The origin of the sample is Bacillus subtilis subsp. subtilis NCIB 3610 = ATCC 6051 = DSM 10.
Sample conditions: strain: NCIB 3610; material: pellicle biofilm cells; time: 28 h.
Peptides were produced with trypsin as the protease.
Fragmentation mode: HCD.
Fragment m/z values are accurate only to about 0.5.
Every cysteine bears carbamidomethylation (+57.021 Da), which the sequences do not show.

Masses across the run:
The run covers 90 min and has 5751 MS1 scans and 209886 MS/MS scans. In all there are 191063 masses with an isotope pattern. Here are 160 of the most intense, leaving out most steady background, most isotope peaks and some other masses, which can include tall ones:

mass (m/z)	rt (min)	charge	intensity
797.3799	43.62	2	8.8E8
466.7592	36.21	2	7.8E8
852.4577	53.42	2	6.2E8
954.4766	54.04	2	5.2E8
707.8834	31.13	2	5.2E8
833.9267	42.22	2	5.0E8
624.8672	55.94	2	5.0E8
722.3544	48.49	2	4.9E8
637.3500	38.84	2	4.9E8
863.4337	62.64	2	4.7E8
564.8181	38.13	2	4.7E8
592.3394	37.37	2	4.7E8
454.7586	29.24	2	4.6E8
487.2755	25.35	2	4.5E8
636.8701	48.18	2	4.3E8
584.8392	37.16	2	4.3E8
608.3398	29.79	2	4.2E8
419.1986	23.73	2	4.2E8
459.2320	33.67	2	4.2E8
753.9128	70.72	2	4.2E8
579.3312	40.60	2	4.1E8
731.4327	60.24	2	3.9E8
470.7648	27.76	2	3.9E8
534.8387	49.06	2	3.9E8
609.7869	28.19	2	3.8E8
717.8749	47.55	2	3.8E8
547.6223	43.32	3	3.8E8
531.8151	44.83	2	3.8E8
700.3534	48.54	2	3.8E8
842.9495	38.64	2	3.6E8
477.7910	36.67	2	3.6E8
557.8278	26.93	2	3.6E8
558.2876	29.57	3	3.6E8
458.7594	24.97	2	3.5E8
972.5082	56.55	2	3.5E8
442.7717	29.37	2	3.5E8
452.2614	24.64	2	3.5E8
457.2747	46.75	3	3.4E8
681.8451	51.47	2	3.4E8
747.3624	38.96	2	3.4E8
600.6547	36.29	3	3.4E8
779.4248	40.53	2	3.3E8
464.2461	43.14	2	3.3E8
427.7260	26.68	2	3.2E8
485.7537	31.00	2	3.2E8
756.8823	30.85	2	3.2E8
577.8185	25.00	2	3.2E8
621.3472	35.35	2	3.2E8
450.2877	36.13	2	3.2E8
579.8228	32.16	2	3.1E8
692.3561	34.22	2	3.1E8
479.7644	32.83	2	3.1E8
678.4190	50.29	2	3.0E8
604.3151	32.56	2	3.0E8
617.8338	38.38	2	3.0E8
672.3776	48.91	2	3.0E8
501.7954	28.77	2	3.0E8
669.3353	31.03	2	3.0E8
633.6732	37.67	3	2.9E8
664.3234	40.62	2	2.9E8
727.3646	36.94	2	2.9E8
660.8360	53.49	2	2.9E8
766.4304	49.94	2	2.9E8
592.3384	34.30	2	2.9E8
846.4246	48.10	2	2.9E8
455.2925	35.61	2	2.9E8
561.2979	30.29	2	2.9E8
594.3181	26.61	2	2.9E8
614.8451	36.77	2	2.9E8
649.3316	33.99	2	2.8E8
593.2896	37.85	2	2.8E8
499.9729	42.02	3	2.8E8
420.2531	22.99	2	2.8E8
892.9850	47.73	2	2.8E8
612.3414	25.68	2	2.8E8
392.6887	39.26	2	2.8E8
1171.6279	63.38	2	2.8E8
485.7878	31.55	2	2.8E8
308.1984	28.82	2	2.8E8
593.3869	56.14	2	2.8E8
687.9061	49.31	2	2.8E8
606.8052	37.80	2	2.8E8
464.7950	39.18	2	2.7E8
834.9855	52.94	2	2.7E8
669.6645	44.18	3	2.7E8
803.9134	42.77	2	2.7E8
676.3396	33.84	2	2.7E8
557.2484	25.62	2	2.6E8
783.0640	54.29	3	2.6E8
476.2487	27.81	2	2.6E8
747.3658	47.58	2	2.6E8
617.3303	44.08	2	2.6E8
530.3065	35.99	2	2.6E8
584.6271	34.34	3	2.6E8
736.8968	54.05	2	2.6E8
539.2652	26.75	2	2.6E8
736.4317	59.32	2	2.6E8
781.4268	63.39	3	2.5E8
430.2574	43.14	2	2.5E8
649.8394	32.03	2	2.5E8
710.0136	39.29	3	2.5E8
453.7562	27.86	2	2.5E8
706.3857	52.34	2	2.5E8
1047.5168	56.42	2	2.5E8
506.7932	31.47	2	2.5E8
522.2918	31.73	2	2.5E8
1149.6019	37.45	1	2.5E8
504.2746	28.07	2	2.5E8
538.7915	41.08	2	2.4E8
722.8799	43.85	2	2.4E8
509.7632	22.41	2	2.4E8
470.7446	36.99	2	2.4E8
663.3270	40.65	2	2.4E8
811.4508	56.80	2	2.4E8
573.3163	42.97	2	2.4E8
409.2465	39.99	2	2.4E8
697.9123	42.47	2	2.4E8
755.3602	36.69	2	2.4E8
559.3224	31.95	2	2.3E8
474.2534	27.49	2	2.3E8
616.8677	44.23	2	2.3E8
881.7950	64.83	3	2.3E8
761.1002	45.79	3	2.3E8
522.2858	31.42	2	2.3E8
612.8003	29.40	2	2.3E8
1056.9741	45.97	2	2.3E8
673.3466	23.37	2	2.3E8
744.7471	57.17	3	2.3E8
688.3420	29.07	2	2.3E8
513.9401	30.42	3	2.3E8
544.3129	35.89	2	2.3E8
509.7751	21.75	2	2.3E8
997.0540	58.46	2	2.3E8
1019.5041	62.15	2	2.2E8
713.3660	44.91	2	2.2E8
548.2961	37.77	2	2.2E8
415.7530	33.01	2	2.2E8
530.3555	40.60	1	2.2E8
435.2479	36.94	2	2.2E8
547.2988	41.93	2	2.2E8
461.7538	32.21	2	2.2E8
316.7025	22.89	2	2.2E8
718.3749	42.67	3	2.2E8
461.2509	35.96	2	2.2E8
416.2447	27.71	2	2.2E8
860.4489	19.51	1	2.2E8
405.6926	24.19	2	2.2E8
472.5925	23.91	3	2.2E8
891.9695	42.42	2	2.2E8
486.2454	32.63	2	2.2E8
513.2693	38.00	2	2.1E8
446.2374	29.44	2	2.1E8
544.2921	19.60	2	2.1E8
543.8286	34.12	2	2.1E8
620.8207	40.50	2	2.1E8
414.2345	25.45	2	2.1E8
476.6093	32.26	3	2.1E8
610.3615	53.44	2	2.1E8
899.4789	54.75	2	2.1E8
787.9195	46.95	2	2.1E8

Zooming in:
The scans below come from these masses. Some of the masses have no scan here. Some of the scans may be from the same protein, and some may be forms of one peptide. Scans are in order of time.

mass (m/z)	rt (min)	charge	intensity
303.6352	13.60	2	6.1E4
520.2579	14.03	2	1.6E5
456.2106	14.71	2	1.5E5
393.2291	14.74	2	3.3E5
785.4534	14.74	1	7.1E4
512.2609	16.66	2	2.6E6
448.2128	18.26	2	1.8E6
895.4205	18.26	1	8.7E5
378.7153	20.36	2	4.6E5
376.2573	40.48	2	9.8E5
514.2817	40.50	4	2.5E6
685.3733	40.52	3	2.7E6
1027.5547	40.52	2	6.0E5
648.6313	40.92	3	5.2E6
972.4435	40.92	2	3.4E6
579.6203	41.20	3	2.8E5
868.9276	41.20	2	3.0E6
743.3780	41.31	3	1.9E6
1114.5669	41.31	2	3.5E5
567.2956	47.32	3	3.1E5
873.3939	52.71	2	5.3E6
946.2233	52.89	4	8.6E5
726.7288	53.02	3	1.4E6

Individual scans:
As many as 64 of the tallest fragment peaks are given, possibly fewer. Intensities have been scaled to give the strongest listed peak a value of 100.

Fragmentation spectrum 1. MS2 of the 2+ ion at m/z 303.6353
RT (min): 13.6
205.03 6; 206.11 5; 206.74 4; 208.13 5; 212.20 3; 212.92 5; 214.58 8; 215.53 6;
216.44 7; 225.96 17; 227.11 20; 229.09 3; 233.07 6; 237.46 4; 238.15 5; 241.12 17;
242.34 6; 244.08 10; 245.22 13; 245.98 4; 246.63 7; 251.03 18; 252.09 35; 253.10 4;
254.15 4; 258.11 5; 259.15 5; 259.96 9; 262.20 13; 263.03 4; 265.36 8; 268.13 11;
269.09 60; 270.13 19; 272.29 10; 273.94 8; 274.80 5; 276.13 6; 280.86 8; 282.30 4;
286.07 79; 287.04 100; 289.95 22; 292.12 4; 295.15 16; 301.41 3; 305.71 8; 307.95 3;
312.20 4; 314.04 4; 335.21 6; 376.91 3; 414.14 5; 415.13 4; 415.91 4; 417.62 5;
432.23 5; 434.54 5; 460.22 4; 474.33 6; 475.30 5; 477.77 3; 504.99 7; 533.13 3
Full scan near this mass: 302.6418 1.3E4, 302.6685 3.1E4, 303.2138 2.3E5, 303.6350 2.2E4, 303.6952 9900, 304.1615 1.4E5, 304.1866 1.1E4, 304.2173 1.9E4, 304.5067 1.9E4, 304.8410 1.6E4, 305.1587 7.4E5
Peak identities: none
Shortlist: none found

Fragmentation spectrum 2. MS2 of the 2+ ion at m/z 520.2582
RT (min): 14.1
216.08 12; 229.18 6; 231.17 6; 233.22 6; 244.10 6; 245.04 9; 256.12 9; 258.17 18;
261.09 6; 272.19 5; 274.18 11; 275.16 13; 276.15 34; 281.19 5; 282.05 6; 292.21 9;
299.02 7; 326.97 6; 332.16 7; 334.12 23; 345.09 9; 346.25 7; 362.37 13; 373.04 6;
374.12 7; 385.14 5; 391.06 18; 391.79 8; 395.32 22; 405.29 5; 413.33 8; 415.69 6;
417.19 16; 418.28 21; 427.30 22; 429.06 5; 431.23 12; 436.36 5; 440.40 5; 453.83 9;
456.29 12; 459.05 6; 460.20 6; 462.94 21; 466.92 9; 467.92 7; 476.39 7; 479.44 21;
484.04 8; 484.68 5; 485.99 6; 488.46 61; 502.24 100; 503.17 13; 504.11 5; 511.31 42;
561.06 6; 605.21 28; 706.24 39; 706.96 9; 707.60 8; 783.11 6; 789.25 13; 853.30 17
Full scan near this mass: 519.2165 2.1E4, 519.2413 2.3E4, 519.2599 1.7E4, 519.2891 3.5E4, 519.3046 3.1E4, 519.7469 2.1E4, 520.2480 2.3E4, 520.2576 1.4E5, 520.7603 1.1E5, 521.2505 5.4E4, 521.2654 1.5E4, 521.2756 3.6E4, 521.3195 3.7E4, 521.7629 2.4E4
Peak identities:
ion	m/z
y2-NH3	258.17
y2	275.16
b3	334.12
y3	362.37
b4-H2O	417.19
y8^2	427.30
y9^2	462.94
p-H2O^2	511.31
b6-H2O	561.06
y6	605.21
y7	706.24
y8	853.30
Shortlist:
* DAM[Oxidation]TSGVSKK | very strong, 99%
Source protein: HTH-type transcriptional regulator SinR (sinR, P06533)

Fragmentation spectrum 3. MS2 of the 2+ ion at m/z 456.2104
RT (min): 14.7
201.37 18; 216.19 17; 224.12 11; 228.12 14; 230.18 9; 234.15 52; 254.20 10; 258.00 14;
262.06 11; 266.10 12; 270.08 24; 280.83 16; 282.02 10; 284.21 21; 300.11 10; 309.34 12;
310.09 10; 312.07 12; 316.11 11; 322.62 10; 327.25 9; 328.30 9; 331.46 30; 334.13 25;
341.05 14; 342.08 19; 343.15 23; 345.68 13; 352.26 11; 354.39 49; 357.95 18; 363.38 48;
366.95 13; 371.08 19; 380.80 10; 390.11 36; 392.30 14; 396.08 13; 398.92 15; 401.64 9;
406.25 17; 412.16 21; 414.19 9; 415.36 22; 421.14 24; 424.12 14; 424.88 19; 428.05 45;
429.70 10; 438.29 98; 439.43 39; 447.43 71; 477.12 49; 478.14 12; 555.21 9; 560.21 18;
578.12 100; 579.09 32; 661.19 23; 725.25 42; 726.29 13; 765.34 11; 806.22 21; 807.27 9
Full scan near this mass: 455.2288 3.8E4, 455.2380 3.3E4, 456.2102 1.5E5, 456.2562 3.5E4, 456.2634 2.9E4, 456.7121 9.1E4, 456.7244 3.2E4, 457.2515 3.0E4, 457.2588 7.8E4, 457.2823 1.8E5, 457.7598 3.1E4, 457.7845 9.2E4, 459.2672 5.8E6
Compared with scan 2, the neutral mass is about 128.10 Da lighter. Shared peaks include scan 2's b3. Moved by the same mass, divided by the ion's charge: that scan's y3 to 234.15 (y2 here), y6 to 477.12 (y5 here), y7 to 578.12 (y6 here), y8 to 725.25 (y7 here), y8^2 to 363.38 (y7^2 here).
Peak identities:
ion	m/z
y2	234.15
y3-NH3 or b3-H2O	316.11
b3	334.13
y7^2	363.38
y4	390.11
p-H2O^2	447.43
y5	477.12
y5 13C	478.14
y6-H2O	560.21
y6	578.12
y7	725.25
y7 13C	726.29
Shortlist:
* DAM[Oxidation]TSGVSK | very strong, 99%
Source protein: HTH-type transcriptional regulator SinR (sinR, P06533)

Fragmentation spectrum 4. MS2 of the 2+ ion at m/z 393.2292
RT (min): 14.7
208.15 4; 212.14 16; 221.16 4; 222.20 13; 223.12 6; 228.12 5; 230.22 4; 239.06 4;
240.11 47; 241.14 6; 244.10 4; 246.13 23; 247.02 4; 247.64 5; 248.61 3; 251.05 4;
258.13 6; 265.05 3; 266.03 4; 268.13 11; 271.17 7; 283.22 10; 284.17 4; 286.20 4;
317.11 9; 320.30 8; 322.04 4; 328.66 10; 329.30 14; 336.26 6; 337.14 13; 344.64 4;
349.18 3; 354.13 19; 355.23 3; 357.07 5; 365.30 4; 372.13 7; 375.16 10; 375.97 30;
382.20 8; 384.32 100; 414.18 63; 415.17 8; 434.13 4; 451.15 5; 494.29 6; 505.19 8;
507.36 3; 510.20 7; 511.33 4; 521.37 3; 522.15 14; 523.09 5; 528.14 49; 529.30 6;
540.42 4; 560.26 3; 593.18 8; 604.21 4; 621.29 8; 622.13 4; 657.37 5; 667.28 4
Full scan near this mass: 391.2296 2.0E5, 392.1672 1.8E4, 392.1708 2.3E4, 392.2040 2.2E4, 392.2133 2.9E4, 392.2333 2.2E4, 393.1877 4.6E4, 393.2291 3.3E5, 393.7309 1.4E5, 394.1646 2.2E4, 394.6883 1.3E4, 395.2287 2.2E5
Peak identities:
ion	m/z
y2-H2O	228.12
b2-H2O	240.11
y2	246.13
b2	258.13
y3	317.11
y6^2	328.66
b3-H2O	354.13
b3	372.13
p-H2O^2	384.32
y4	414.18
y4 13C	415.17
b4-H2O	451.15
b5-H2O	522.15
y5	528.14
y5 13C	529.30
b6-H2O	621.29
b6-H2O 13C	622.13
Shortlist:
* EKNPAVK | very strong, 99%
Source protein: O-acetylserine dependent cystathionine beta-synthase (mccA, O05393)

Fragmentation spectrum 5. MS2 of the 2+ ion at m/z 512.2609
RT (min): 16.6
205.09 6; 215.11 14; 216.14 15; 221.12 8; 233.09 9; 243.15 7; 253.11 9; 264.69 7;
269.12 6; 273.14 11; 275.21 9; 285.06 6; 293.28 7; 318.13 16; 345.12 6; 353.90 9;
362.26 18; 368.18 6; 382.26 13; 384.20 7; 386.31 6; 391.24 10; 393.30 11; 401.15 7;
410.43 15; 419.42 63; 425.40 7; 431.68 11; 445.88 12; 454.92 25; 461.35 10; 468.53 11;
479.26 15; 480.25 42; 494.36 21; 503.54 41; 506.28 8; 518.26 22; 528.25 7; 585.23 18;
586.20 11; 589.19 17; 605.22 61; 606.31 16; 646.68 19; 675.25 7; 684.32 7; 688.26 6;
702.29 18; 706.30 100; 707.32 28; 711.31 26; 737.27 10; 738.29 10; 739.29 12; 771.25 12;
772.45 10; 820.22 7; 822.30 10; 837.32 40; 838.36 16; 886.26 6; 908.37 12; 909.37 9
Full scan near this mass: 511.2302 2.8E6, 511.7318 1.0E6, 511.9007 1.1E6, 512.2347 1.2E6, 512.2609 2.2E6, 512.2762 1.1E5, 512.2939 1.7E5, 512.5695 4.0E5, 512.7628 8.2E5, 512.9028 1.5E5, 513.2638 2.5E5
Compared with scan 2, this peptide measures about 15.99 Da lighter. Shared peaks include scan 2's y2, y3, y6 and y7. Shifted by that mass, divided by the ion's charge: scan 2's b3 to 318.13, y8 to 837.32, y8^2 to 419.42, y9^2 to 454.92.
Peak identities:
ion	m/z
y2	275.21
b3	318.13
y7^2	353.90
y3	362.26
a4	391.24
b4-H2O	401.15
y8^2	419.42
y9^2	454.92
y4	461.35
p-H2O^2	503.54
b5	506.28
y5	518.26
y6	605.22
y6 13C	606.31
y7-H2O	688.26
y7	706.30
y7 13C	707.32
y8-NH3	820.22
y8	837.32
y8 13C	838.36
y9	908.37
y9 13C	909.37
Shortlist:
* DAMTSGVSKK | very strong, 99%
Source protein: HTH-type transcriptional regulator SinR (sinR, P06533)

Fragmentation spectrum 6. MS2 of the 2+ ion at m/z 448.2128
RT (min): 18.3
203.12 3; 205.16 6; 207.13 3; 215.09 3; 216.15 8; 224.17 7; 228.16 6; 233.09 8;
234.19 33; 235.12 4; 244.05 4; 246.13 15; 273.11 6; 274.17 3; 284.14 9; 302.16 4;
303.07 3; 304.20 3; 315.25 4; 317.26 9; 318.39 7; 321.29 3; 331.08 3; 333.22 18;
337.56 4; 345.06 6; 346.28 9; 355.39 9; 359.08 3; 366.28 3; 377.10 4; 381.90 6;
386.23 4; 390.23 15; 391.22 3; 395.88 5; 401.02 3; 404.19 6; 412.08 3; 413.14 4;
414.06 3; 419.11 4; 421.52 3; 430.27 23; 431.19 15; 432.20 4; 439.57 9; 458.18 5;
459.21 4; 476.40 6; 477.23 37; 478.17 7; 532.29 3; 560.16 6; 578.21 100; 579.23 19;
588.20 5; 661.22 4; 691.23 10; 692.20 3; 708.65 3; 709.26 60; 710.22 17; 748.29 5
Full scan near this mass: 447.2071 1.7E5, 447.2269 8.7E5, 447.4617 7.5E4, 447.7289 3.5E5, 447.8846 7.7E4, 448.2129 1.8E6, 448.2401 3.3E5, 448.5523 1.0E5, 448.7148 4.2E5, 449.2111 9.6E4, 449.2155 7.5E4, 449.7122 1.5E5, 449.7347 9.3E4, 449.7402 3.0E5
Against scan 3, this peptide measures about 16.00 Da lighter. Recurring here: that scan's y2, y4, y5 and y6. Shifted by that mass, divided by the ion's charge: that scan's y7 to 709.26, y7^2 to 355.39.
Peak identities:
ion	m/z
y2-H2O	216.15
y2	234.19
y3	333.22
y7-H2O^2	346.28
y7^2	355.39
y4	390.23
y4 13C	391.22
b4	419.11
y5	477.23
y6	578.21
y6 13C	579.23
y7	709.26
y7 13C	710.22
Shortlist:
* DAMTSGVSK | very strong, 99%
Source protein: HTH-type transcriptional regulator SinR (sinR, P06533)

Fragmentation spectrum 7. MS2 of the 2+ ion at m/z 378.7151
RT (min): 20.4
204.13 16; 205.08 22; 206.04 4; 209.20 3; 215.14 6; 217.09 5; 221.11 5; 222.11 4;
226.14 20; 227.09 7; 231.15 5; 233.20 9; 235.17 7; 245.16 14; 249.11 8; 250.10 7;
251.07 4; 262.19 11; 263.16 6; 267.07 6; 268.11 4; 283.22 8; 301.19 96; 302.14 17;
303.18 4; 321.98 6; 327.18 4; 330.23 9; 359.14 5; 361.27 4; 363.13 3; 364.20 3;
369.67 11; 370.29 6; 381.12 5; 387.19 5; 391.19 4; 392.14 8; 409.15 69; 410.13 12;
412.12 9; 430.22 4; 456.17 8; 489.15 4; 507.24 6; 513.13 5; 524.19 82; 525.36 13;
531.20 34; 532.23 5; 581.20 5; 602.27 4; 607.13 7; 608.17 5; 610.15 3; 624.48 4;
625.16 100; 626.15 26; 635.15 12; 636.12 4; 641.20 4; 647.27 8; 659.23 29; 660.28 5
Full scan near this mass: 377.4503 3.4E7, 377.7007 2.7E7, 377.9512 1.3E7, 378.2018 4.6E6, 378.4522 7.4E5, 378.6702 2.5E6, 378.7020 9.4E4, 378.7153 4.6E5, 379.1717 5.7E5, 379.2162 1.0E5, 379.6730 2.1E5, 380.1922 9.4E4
Peak identities: none
Shortlist: no peptide assigned

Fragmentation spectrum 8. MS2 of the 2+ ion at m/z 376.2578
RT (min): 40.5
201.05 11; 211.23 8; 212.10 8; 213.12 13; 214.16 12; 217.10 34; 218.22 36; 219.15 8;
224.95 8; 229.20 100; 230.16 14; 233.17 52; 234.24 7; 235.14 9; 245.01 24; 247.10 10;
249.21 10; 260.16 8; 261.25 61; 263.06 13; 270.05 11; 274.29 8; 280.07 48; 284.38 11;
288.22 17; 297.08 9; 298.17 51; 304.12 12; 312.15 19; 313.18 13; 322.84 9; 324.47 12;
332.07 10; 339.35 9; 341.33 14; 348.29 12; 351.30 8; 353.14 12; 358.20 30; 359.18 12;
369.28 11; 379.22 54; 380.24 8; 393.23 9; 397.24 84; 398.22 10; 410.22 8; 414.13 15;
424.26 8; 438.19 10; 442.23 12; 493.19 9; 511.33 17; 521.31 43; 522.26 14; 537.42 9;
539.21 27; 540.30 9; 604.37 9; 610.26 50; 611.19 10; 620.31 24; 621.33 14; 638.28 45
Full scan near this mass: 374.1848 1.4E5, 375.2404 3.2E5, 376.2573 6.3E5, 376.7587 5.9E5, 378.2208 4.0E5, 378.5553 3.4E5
Peak identities: none
Shortlist: not identified

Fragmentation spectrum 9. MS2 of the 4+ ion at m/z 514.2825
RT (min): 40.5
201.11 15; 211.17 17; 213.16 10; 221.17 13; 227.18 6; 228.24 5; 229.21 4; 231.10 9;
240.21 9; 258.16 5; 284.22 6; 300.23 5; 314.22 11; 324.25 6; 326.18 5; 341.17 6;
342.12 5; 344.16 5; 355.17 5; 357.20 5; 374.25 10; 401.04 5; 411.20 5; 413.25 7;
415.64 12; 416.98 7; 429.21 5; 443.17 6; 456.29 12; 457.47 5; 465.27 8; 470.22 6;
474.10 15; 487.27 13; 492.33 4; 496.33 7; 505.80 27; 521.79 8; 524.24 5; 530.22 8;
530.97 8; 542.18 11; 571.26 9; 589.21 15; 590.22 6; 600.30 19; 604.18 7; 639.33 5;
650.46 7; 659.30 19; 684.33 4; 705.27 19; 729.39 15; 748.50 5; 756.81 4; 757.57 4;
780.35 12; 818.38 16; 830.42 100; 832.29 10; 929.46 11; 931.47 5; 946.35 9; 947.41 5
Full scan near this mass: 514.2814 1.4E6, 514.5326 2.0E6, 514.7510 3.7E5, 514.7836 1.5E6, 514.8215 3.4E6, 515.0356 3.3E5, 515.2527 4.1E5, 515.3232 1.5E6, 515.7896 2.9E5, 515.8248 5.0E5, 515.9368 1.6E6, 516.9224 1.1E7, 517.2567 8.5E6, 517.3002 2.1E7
Peak identities:
ion	m/z
b2	201.11
y2	284.22
b3	314.22
y3	355.17
b4	413.25
y4-H2O or y9^2	474.10
b5-H2O	524.24
y10^2	530.22
b5	542.18
y5-H2O	571.26
y5	589.21
y5 13C	590.22
b6	639.33
y13^2	659.30
y15^2	756.81
y8	832.29
y9	946.35
y9 13C	947.41
Shortlist:
* TVIVEPVGSILNGGEPHAHK | very strong, 99%
Source protein: O-acetylserine dependent cystathionine beta-synthase (mccA, O05393)

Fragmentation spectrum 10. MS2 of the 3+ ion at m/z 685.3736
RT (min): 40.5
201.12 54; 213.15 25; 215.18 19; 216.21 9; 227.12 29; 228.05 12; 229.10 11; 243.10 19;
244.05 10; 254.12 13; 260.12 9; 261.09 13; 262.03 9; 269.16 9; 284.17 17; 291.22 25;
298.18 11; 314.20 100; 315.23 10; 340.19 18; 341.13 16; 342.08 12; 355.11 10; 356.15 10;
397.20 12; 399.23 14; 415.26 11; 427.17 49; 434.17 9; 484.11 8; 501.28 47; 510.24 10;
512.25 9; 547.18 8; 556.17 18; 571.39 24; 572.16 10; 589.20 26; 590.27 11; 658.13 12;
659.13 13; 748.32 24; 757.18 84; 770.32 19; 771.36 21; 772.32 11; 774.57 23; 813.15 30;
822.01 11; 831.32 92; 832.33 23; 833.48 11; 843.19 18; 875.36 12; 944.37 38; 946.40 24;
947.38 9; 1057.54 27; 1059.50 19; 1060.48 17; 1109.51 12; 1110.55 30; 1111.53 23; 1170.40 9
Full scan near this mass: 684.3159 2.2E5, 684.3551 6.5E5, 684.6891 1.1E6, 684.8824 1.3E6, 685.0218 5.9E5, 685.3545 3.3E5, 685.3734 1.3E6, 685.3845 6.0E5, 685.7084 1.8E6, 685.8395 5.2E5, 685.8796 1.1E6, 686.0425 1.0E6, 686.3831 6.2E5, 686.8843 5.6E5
The same neutral mass as scan 9, in a different charge state and at about the same time. The peaks in common include scan 9's b3, y2, y3, y5, y8, y9, y13^2 and y15^2.
Peak identities:
ion	m/z
b2	201.12
y2	284.17
b3	314.20
y3	355.11
y5	589.20
y5 13C	590.27
y13^2	659.13
y15^2	757.18
y8	832.33
y8 13C	833.48
y9	946.40
y9 13C	947.38
y10	1059.50
Shortlist:
* TVIVEPVGSILNGGEPHAHK | very strong, 99%
Source protein: O-acetylserine dependent cystathionine beta-synthase (mccA, O05393)

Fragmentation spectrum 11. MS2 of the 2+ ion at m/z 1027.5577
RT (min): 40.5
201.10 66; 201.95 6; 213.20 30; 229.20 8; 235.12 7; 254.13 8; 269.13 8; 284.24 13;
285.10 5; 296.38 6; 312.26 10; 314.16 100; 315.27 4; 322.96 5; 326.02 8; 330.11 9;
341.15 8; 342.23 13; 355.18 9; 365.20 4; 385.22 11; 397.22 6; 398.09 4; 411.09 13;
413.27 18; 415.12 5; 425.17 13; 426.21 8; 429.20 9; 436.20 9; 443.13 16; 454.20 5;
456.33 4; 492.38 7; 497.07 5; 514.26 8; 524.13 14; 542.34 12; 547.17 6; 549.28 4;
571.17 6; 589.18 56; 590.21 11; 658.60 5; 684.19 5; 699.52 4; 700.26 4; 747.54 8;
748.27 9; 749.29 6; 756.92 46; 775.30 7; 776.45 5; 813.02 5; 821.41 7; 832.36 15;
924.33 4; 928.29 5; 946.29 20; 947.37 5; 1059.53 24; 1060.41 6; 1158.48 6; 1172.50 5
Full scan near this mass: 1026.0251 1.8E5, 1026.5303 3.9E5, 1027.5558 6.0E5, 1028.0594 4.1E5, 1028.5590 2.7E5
The same neutral mass as scan 9, at another charge and at about the same time. Recurring here: scan 9's b4, b5, y2, y3, y5, y8, y9 and y15^2.
Peak identities:
ion	m/z
b2	201.10
y2	284.24
b3	314.16
y3	355.18
a4	385.22
b4	413.27
y4	492.38
a5	514.26
b5-H2O	524.13
b5	542.34
y5	589.18
y5 13C	590.21
y6-H2O	700.26
y15^2	756.92
y7	775.30
y16^2	821.41
y8	832.36
y9	946.29
y9 13C	947.37
y10	1059.53
y10 13C	1060.41
y11	1172.50
Shortlist:
* TVIVEPVGSILNGGEPHAHK | very strong, 99%
Source protein: O-acetylserine dependent cystathionine beta-synthase (mccA, O05393)

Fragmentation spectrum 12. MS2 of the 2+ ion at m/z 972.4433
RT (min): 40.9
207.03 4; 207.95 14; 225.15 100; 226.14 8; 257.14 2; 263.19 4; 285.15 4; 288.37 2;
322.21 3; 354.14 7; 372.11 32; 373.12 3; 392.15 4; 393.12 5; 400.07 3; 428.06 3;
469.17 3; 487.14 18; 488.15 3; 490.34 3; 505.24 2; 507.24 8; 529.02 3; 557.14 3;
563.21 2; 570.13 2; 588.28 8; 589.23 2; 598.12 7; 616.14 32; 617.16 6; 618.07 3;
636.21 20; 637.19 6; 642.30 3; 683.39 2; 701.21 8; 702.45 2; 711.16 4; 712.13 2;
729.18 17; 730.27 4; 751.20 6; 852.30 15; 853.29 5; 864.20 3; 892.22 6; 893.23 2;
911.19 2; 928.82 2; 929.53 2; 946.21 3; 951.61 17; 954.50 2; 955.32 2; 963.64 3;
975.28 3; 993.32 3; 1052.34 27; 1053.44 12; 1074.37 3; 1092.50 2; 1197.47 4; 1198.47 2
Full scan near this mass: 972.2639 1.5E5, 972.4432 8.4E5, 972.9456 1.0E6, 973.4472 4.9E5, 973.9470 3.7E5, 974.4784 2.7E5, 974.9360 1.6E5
Peak identities:
ion	m/z
b2-H2O	207.03
b2-NH3	207.95
b2	225.15
y2	322.21
b3-H2O	354.14
b3	372.11
b3 13C	373.12
y3	393.12
b4-H2O	469.17
b4	487.14
b4 13C	488.15
y4	507.24
b5-H2O	598.12
b5	616.14
b5 13C	617.16
y5	636.21
y5 13C	637.19
a6	701.21
b6-H2O	711.16
b6-H2O 13C	712.13
b6	729.18
b6 13C	730.27
y6	751.20
y7	852.30
y7 13C	853.29
b7	892.22
b7 13C	893.23
y15^2	928.82
b8-H2O	975.28
b8	993.32
y9	1052.34
y9 13C	1053.44
b9-H2O	1074.37
b9	1092.50
y10-H2O	1197.47
Shortlist:
* SHFDEIYTVTDENAFR | very strong, 99%
Source protein: O-acetylserine dependent cystathionine beta-synthase (mccA, O05393)

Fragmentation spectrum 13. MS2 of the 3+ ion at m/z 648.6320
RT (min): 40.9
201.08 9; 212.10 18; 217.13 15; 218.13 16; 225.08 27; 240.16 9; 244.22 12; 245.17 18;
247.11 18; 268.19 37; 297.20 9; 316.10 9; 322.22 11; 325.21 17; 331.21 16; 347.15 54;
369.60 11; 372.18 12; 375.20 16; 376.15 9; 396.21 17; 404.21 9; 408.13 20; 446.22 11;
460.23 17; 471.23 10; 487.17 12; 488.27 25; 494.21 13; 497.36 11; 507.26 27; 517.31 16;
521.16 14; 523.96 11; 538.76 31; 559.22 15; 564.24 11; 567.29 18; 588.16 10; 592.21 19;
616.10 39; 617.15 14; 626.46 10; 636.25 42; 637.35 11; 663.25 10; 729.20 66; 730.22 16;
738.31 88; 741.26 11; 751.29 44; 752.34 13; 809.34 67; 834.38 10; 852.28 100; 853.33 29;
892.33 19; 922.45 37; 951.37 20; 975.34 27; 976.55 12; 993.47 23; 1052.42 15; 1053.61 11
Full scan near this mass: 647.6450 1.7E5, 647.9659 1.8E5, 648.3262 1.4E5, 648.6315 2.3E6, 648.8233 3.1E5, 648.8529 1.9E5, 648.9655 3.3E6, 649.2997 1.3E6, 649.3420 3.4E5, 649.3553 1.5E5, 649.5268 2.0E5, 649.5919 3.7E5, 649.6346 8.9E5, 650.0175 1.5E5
Same neutral mass as scan 12, in a different charge state and at about the same time. Recurring here: scan 12's b7, b8, y2, y4, y5, y6, y7 and y9.
Peak identities:
ion	m/z
b2	225.08
b4^2	244.22
y2	322.22
b3	372.18
y3-H2O	375.20
b4	487.17
b8-H2O^2	488.27
b8^2	497.36
y4	507.26
a5 or b10-H2O^2	588.16
b5	616.10
b5 13C	617.15
y5	636.25
y5 13C	637.35
b6 or y12^2	729.20
y6	751.29
y6 13C	752.34
y7	852.28
y7 13C	853.33
b7	892.33
y8	951.37
b8-H2O	975.34
b8	993.47
y9	1052.42
y9 13C	1053.61
Shortlist:
* SHFDEIYTVTDENAFR | very strong, 99%
Source protein: O-acetylserine dependent cystathionine beta-synthase (mccA, O05393)

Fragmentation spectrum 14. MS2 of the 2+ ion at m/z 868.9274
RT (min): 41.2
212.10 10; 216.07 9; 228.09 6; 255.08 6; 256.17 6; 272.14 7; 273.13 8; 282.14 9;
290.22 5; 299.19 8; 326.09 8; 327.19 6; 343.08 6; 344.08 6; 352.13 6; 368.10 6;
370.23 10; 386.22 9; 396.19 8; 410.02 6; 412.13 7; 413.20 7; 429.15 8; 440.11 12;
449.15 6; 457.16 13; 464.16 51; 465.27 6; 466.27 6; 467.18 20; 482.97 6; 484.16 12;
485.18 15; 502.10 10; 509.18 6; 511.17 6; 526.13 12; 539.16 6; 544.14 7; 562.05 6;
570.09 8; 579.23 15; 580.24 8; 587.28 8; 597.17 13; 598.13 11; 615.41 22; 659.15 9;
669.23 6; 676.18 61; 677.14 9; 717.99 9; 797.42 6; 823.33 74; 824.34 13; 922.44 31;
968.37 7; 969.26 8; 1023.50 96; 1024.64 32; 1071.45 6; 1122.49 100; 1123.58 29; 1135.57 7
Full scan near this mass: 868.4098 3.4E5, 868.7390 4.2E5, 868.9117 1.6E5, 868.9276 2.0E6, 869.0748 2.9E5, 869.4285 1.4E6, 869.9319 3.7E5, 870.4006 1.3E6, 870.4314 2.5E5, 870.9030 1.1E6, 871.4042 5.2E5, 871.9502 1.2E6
Peak identities:
ion	m/z
b3-H2O	212.10
y2-H2O	272.14
y2-NH3	273.13
y2	290.22
b5-H2O	370.23
y4	464.16
y4 13C	465.27
b6-H2O	484.16
b6-NH3	485.18
b6	502.10
y5	579.23
a7	587.28
b7-H2O	597.17
b7	615.41
y6-NH3	659.15
y6	676.18
y6 13C	677.14
b9-H2O	797.42
y7	823.33
y7 13C	824.34
y8	922.44
y9	1023.50
y9 13C	1024.64
y10	1122.49
y10 13C	1123.58
Shortlist:
* ASAGTNIVTVFPDSSDR | very strong, 99%
Source protein: O-acetylserine dependent cystathionine beta-synthase (mccA, O05393)

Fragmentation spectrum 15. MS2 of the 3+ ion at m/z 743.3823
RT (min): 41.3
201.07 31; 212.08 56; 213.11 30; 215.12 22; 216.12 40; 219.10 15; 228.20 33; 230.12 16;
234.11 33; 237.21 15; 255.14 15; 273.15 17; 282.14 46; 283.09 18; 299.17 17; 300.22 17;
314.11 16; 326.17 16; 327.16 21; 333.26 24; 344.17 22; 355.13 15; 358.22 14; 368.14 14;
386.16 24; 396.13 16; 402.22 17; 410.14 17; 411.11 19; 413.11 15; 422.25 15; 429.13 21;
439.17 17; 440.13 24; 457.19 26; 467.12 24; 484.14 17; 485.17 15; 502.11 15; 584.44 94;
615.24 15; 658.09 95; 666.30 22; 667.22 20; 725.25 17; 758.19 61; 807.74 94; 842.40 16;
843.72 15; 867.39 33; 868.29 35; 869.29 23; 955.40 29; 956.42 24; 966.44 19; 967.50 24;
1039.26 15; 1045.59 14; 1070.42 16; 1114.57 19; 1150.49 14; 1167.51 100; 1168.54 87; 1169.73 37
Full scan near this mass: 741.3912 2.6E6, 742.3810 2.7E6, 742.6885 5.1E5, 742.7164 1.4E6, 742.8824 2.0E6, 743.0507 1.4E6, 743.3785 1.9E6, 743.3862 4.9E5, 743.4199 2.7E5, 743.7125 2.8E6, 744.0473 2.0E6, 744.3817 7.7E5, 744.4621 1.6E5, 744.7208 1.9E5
Compared with scan 14, the neutral mass is about 491.28 Da heavier. The peaks in common include that scan's b6 and b7. Moved by the same mass: scan 14's y4 to 955.40 (y8 here), y5 to 1070.42 (y9 here), y6 to 1167.51 (y10 here).
Peak identities:
ion	m/z
b3-H2O	212.08
b3	230.12
y2	234.11
y11^3	439.17
b6-H2O	484.14
b6	502.11
y10^2	584.44
b7	615.24
y11^2	658.09
y5	666.30
y13^2	758.19
y14^2	807.74
y7	868.29
y7 13C	869.29
y8	955.40
y9	1070.42
y10	1167.51
y10 13C	1168.54
Shortlist:
* ASAGTNIVTVFPDSSDRYISK | very strong, 99%
Source protein: O-acetylserine dependent cystathionine beta-synthase (mccA, O05393)

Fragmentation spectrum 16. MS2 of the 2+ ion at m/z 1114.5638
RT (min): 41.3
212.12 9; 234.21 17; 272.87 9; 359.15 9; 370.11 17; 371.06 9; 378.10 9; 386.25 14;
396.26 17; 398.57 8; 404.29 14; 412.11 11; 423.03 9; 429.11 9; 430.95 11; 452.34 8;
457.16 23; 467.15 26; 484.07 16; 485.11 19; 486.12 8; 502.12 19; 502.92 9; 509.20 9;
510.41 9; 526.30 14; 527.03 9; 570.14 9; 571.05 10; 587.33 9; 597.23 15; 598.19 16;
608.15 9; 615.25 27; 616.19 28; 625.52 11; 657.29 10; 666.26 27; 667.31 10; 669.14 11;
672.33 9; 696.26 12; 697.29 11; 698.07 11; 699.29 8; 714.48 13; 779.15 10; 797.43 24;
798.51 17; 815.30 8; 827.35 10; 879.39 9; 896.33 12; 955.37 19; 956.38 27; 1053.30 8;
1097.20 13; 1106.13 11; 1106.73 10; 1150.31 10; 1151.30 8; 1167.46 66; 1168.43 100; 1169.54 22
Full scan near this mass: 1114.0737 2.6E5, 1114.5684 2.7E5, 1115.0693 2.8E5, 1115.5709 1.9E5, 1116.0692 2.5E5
The same neutral mass as scan 15, in a different charge state and at about the same time. The peaks in common include that scan's b6, b7, y5, y8 and y10.
Peak identities:
ion	m/z
b5-H2O	370.11
b6-H2O	484.07
b6-NH3	485.11
b6-NH3 13C	486.12
b6	502.12
b7-H2O	597.23
b7-NH3	598.19
b7	615.25
y5	666.26
y5 13C	667.31
b8-H2O	696.26
b9	815.30
b10-H2O	896.33
y8	955.37
y10	1167.46
Shortlist:
* ASAGTNIVTVFPDSSDRYISK | strong, 90%
Source protein: O-acetylserine dependent cystathionine beta-synthase (mccA, O05393)

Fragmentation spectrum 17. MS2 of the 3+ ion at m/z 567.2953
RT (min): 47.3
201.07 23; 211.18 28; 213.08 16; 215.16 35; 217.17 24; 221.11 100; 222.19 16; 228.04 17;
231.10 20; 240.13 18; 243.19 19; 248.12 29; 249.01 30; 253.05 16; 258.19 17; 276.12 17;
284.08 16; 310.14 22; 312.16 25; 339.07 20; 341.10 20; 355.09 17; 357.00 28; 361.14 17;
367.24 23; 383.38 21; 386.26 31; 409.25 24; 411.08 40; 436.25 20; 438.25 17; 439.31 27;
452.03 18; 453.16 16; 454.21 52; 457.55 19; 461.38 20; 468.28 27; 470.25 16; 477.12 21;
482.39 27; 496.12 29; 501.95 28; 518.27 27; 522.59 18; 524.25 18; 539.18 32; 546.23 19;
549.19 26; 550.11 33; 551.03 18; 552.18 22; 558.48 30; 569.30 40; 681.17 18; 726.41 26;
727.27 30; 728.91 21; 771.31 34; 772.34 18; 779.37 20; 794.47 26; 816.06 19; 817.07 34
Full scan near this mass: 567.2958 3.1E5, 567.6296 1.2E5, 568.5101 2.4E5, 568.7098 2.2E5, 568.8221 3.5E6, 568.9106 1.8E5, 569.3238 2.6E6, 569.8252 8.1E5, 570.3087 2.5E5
Peak identities:
ion	m/z
a2	221.11
y2	248.12
b2	249.01
y3	361.14
y7^2	386.26
y10^2	569.30
y12^2	726.41
b12^2	727.27
y7	771.31
y7 13C	772.34
Shortlist:
* TFWEHDIPVDVITK | strong, 95%
Source protein: Beta-galactosidase GanA (ganA, O07012)

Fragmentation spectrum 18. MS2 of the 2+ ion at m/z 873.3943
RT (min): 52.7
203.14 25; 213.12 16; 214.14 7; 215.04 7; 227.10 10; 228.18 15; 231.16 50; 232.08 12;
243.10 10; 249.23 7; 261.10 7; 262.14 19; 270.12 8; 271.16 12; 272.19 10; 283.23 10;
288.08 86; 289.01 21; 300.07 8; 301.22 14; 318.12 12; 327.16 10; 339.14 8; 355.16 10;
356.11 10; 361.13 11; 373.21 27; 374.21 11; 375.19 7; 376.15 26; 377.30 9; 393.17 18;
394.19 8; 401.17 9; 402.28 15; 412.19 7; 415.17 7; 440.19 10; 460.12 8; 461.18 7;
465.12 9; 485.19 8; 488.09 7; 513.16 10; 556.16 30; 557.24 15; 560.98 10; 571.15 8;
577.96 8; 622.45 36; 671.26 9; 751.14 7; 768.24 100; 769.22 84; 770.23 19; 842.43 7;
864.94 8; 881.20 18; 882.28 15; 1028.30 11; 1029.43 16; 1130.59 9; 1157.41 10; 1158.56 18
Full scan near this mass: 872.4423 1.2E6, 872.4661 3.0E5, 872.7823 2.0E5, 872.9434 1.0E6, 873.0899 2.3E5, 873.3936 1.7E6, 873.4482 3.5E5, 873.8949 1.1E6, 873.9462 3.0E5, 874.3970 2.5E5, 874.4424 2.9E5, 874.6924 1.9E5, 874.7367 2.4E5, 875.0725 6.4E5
Peak identities:
ion	m/z
a2	203.14
b2-H2O	213.12
b2	231.16
y2	262.14
b3-H2O	270.12
b3	288.08
a4	373.21
y3-NH3	376.15
y3-NH3 13C	377.30
y3	393.17
b4	401.17
b5-H2O	440.19
y4	556.16
b6-H2O	571.15
y5	671.26
y6-NH3	751.14
y6	768.24
y8	1028.30
y9	1157.41
Shortlist:
* TEGIGMEFIPDYMDK | very strong, 99%
Source protein: O-acetylserine dependent cystathionine beta-synthase (mccA, O05393)

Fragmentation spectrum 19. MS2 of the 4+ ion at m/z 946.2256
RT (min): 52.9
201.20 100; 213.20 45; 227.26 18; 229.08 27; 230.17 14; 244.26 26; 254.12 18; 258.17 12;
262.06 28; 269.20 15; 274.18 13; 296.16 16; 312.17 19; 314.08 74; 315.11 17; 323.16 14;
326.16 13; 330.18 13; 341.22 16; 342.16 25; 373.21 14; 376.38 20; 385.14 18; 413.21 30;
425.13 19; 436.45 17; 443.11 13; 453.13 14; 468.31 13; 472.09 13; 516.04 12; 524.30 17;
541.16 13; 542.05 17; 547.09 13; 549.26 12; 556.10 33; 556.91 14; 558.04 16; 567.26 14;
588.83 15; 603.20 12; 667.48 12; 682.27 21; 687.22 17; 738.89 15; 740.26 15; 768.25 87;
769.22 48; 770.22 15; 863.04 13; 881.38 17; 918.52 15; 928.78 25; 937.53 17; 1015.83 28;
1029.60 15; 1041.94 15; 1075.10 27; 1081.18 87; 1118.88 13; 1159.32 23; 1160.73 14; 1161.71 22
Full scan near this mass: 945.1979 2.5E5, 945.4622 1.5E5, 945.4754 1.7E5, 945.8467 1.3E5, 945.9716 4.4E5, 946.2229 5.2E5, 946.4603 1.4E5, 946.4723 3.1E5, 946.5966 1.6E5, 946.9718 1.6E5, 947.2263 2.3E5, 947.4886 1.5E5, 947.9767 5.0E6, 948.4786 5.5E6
Peak identities:
ion	m/z
b2	201.20
y2	262.06
b3-H2O	296.16
b3	314.08
b4	413.21
y4	556.10
y4 13C	556.91
y6	768.25
y6 13C	769.22
y7	881.38
y16^2	937.53
y18^2	1041.94
Shortlist:
* TVIVEPVGSILNGGEPHAHKTEGIGMEFIPDYMDK as its M+1 isotope | moderate, 80%
* TVIVEPVGSILN[Deamidated]GGEPHAHKTEGIGMEFIPDYMDK | very weak, 10%
Either deamidation, or the instrument picked a heavier isotope.
Source protein: O-acetylserine dependent cystathionine beta-synthase (mccA, O05393)

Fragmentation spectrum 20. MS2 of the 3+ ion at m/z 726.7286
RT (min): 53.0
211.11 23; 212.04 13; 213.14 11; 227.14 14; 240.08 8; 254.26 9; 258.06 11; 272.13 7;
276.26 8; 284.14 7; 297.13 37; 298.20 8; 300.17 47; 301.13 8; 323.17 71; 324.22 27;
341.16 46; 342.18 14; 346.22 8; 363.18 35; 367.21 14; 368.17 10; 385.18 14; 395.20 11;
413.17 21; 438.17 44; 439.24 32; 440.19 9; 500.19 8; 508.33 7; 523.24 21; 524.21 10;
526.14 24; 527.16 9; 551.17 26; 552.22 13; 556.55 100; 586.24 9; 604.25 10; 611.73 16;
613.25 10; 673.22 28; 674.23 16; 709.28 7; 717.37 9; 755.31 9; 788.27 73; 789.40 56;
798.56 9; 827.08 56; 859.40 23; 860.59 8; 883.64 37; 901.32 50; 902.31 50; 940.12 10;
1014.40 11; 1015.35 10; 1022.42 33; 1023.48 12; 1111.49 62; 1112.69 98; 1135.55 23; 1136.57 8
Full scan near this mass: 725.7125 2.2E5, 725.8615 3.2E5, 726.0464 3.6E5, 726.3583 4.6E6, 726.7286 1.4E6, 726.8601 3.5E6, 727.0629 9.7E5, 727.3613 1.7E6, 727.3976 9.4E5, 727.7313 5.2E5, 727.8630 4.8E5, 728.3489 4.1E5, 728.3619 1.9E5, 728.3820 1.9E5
Peak identities:
ion	m/z
y2-NH3	258.06
a3	272.13
b3	300.17
y3	346.22
a4	385.18
b4-H2O or y7^2	395.20
b4	413.17
b5-H2O	508.33
b5	526.14
b5 13C	527.16
y5-H2O	586.24
y5	604.25
y6	717.37
y15^2	755.31
y7	788.27
y16^2	798.56
y17^2	827.08
y8	859.40
y8 13C	860.59
y18^2	883.64
b10	901.32
y19^2	940.12
y9	1022.42
y9 13C	1023.48
y10	1135.55
y10 13C	1136.57
Shortlist:
* EGLLIGSSSGAALYAALEEAKK | very strong, 99%
Source protein: O-acetylserine dependent cystathionine beta-synthase (mccA, O05393)

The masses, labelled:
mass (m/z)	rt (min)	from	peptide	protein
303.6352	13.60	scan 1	unassigned	-
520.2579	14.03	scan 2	DAM[Oxidation]TSGVSKK	sinR
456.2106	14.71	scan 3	DAM[Oxidation]TSGVSK	sinR
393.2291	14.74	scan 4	EKNPAVK	mccA
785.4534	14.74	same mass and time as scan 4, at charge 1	EKNPAVK	mccA
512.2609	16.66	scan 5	DAMTSGVSKK	sinR
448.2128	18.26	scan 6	DAMTSGVSK	sinR
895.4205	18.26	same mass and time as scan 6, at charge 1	DAMTSGVSK	sinR
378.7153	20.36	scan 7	unassigned	-
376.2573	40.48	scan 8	unassigned	-
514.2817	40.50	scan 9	TVIVEPVGSILNGGEPHAHK	mccA
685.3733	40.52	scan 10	TVIVEPVGSILNGGEPHAHK	mccA
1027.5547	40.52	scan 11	TVIVEPVGSILNGGEPHAHK	mccA
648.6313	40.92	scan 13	SHFDEIYTVTDENAFR	mccA
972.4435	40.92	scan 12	SHFDEIYTVTDENAFR	mccA
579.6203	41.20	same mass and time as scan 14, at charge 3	ASAGTNIVTVFPDSSDR	mccA
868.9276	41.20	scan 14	ASAGTNIVTVFPDSSDR	mccA
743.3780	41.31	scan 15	ASAGTNIVTVFPDSSDRYISK	mccA
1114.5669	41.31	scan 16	ASAGTNIVTVFPDSSDRYISK	mccA
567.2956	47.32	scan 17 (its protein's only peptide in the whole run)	TFWEHDIPVDVITK	ganA (rests on one peptide)
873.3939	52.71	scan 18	TEGIGMEFIPDYMDK	mccA
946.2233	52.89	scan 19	TVIVEPVGSILNGGEPHAHKTEGIGMEFIPDYMDK as its M+1 isotope (uncertain)	mccA
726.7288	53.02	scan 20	EGLLIGSSSGAALYAALEEAKK	mccA

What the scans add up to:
- Scans 2, 3, 5 and 6: 2 peptides of HTH-type transcriptional regulator SinR (sinR, P06533). These scans cover residues 84-93 of its 111 residues.
- Scans 4, 9, 10, 11, 12, 13, 14, 15, 16, 18, 19 and 20: 8 peptides of O-acetylserine dependent cystathionine beta-synthase (mccA, O05393). These scans cover residues 192-249 and 258-300 of its 307 residues.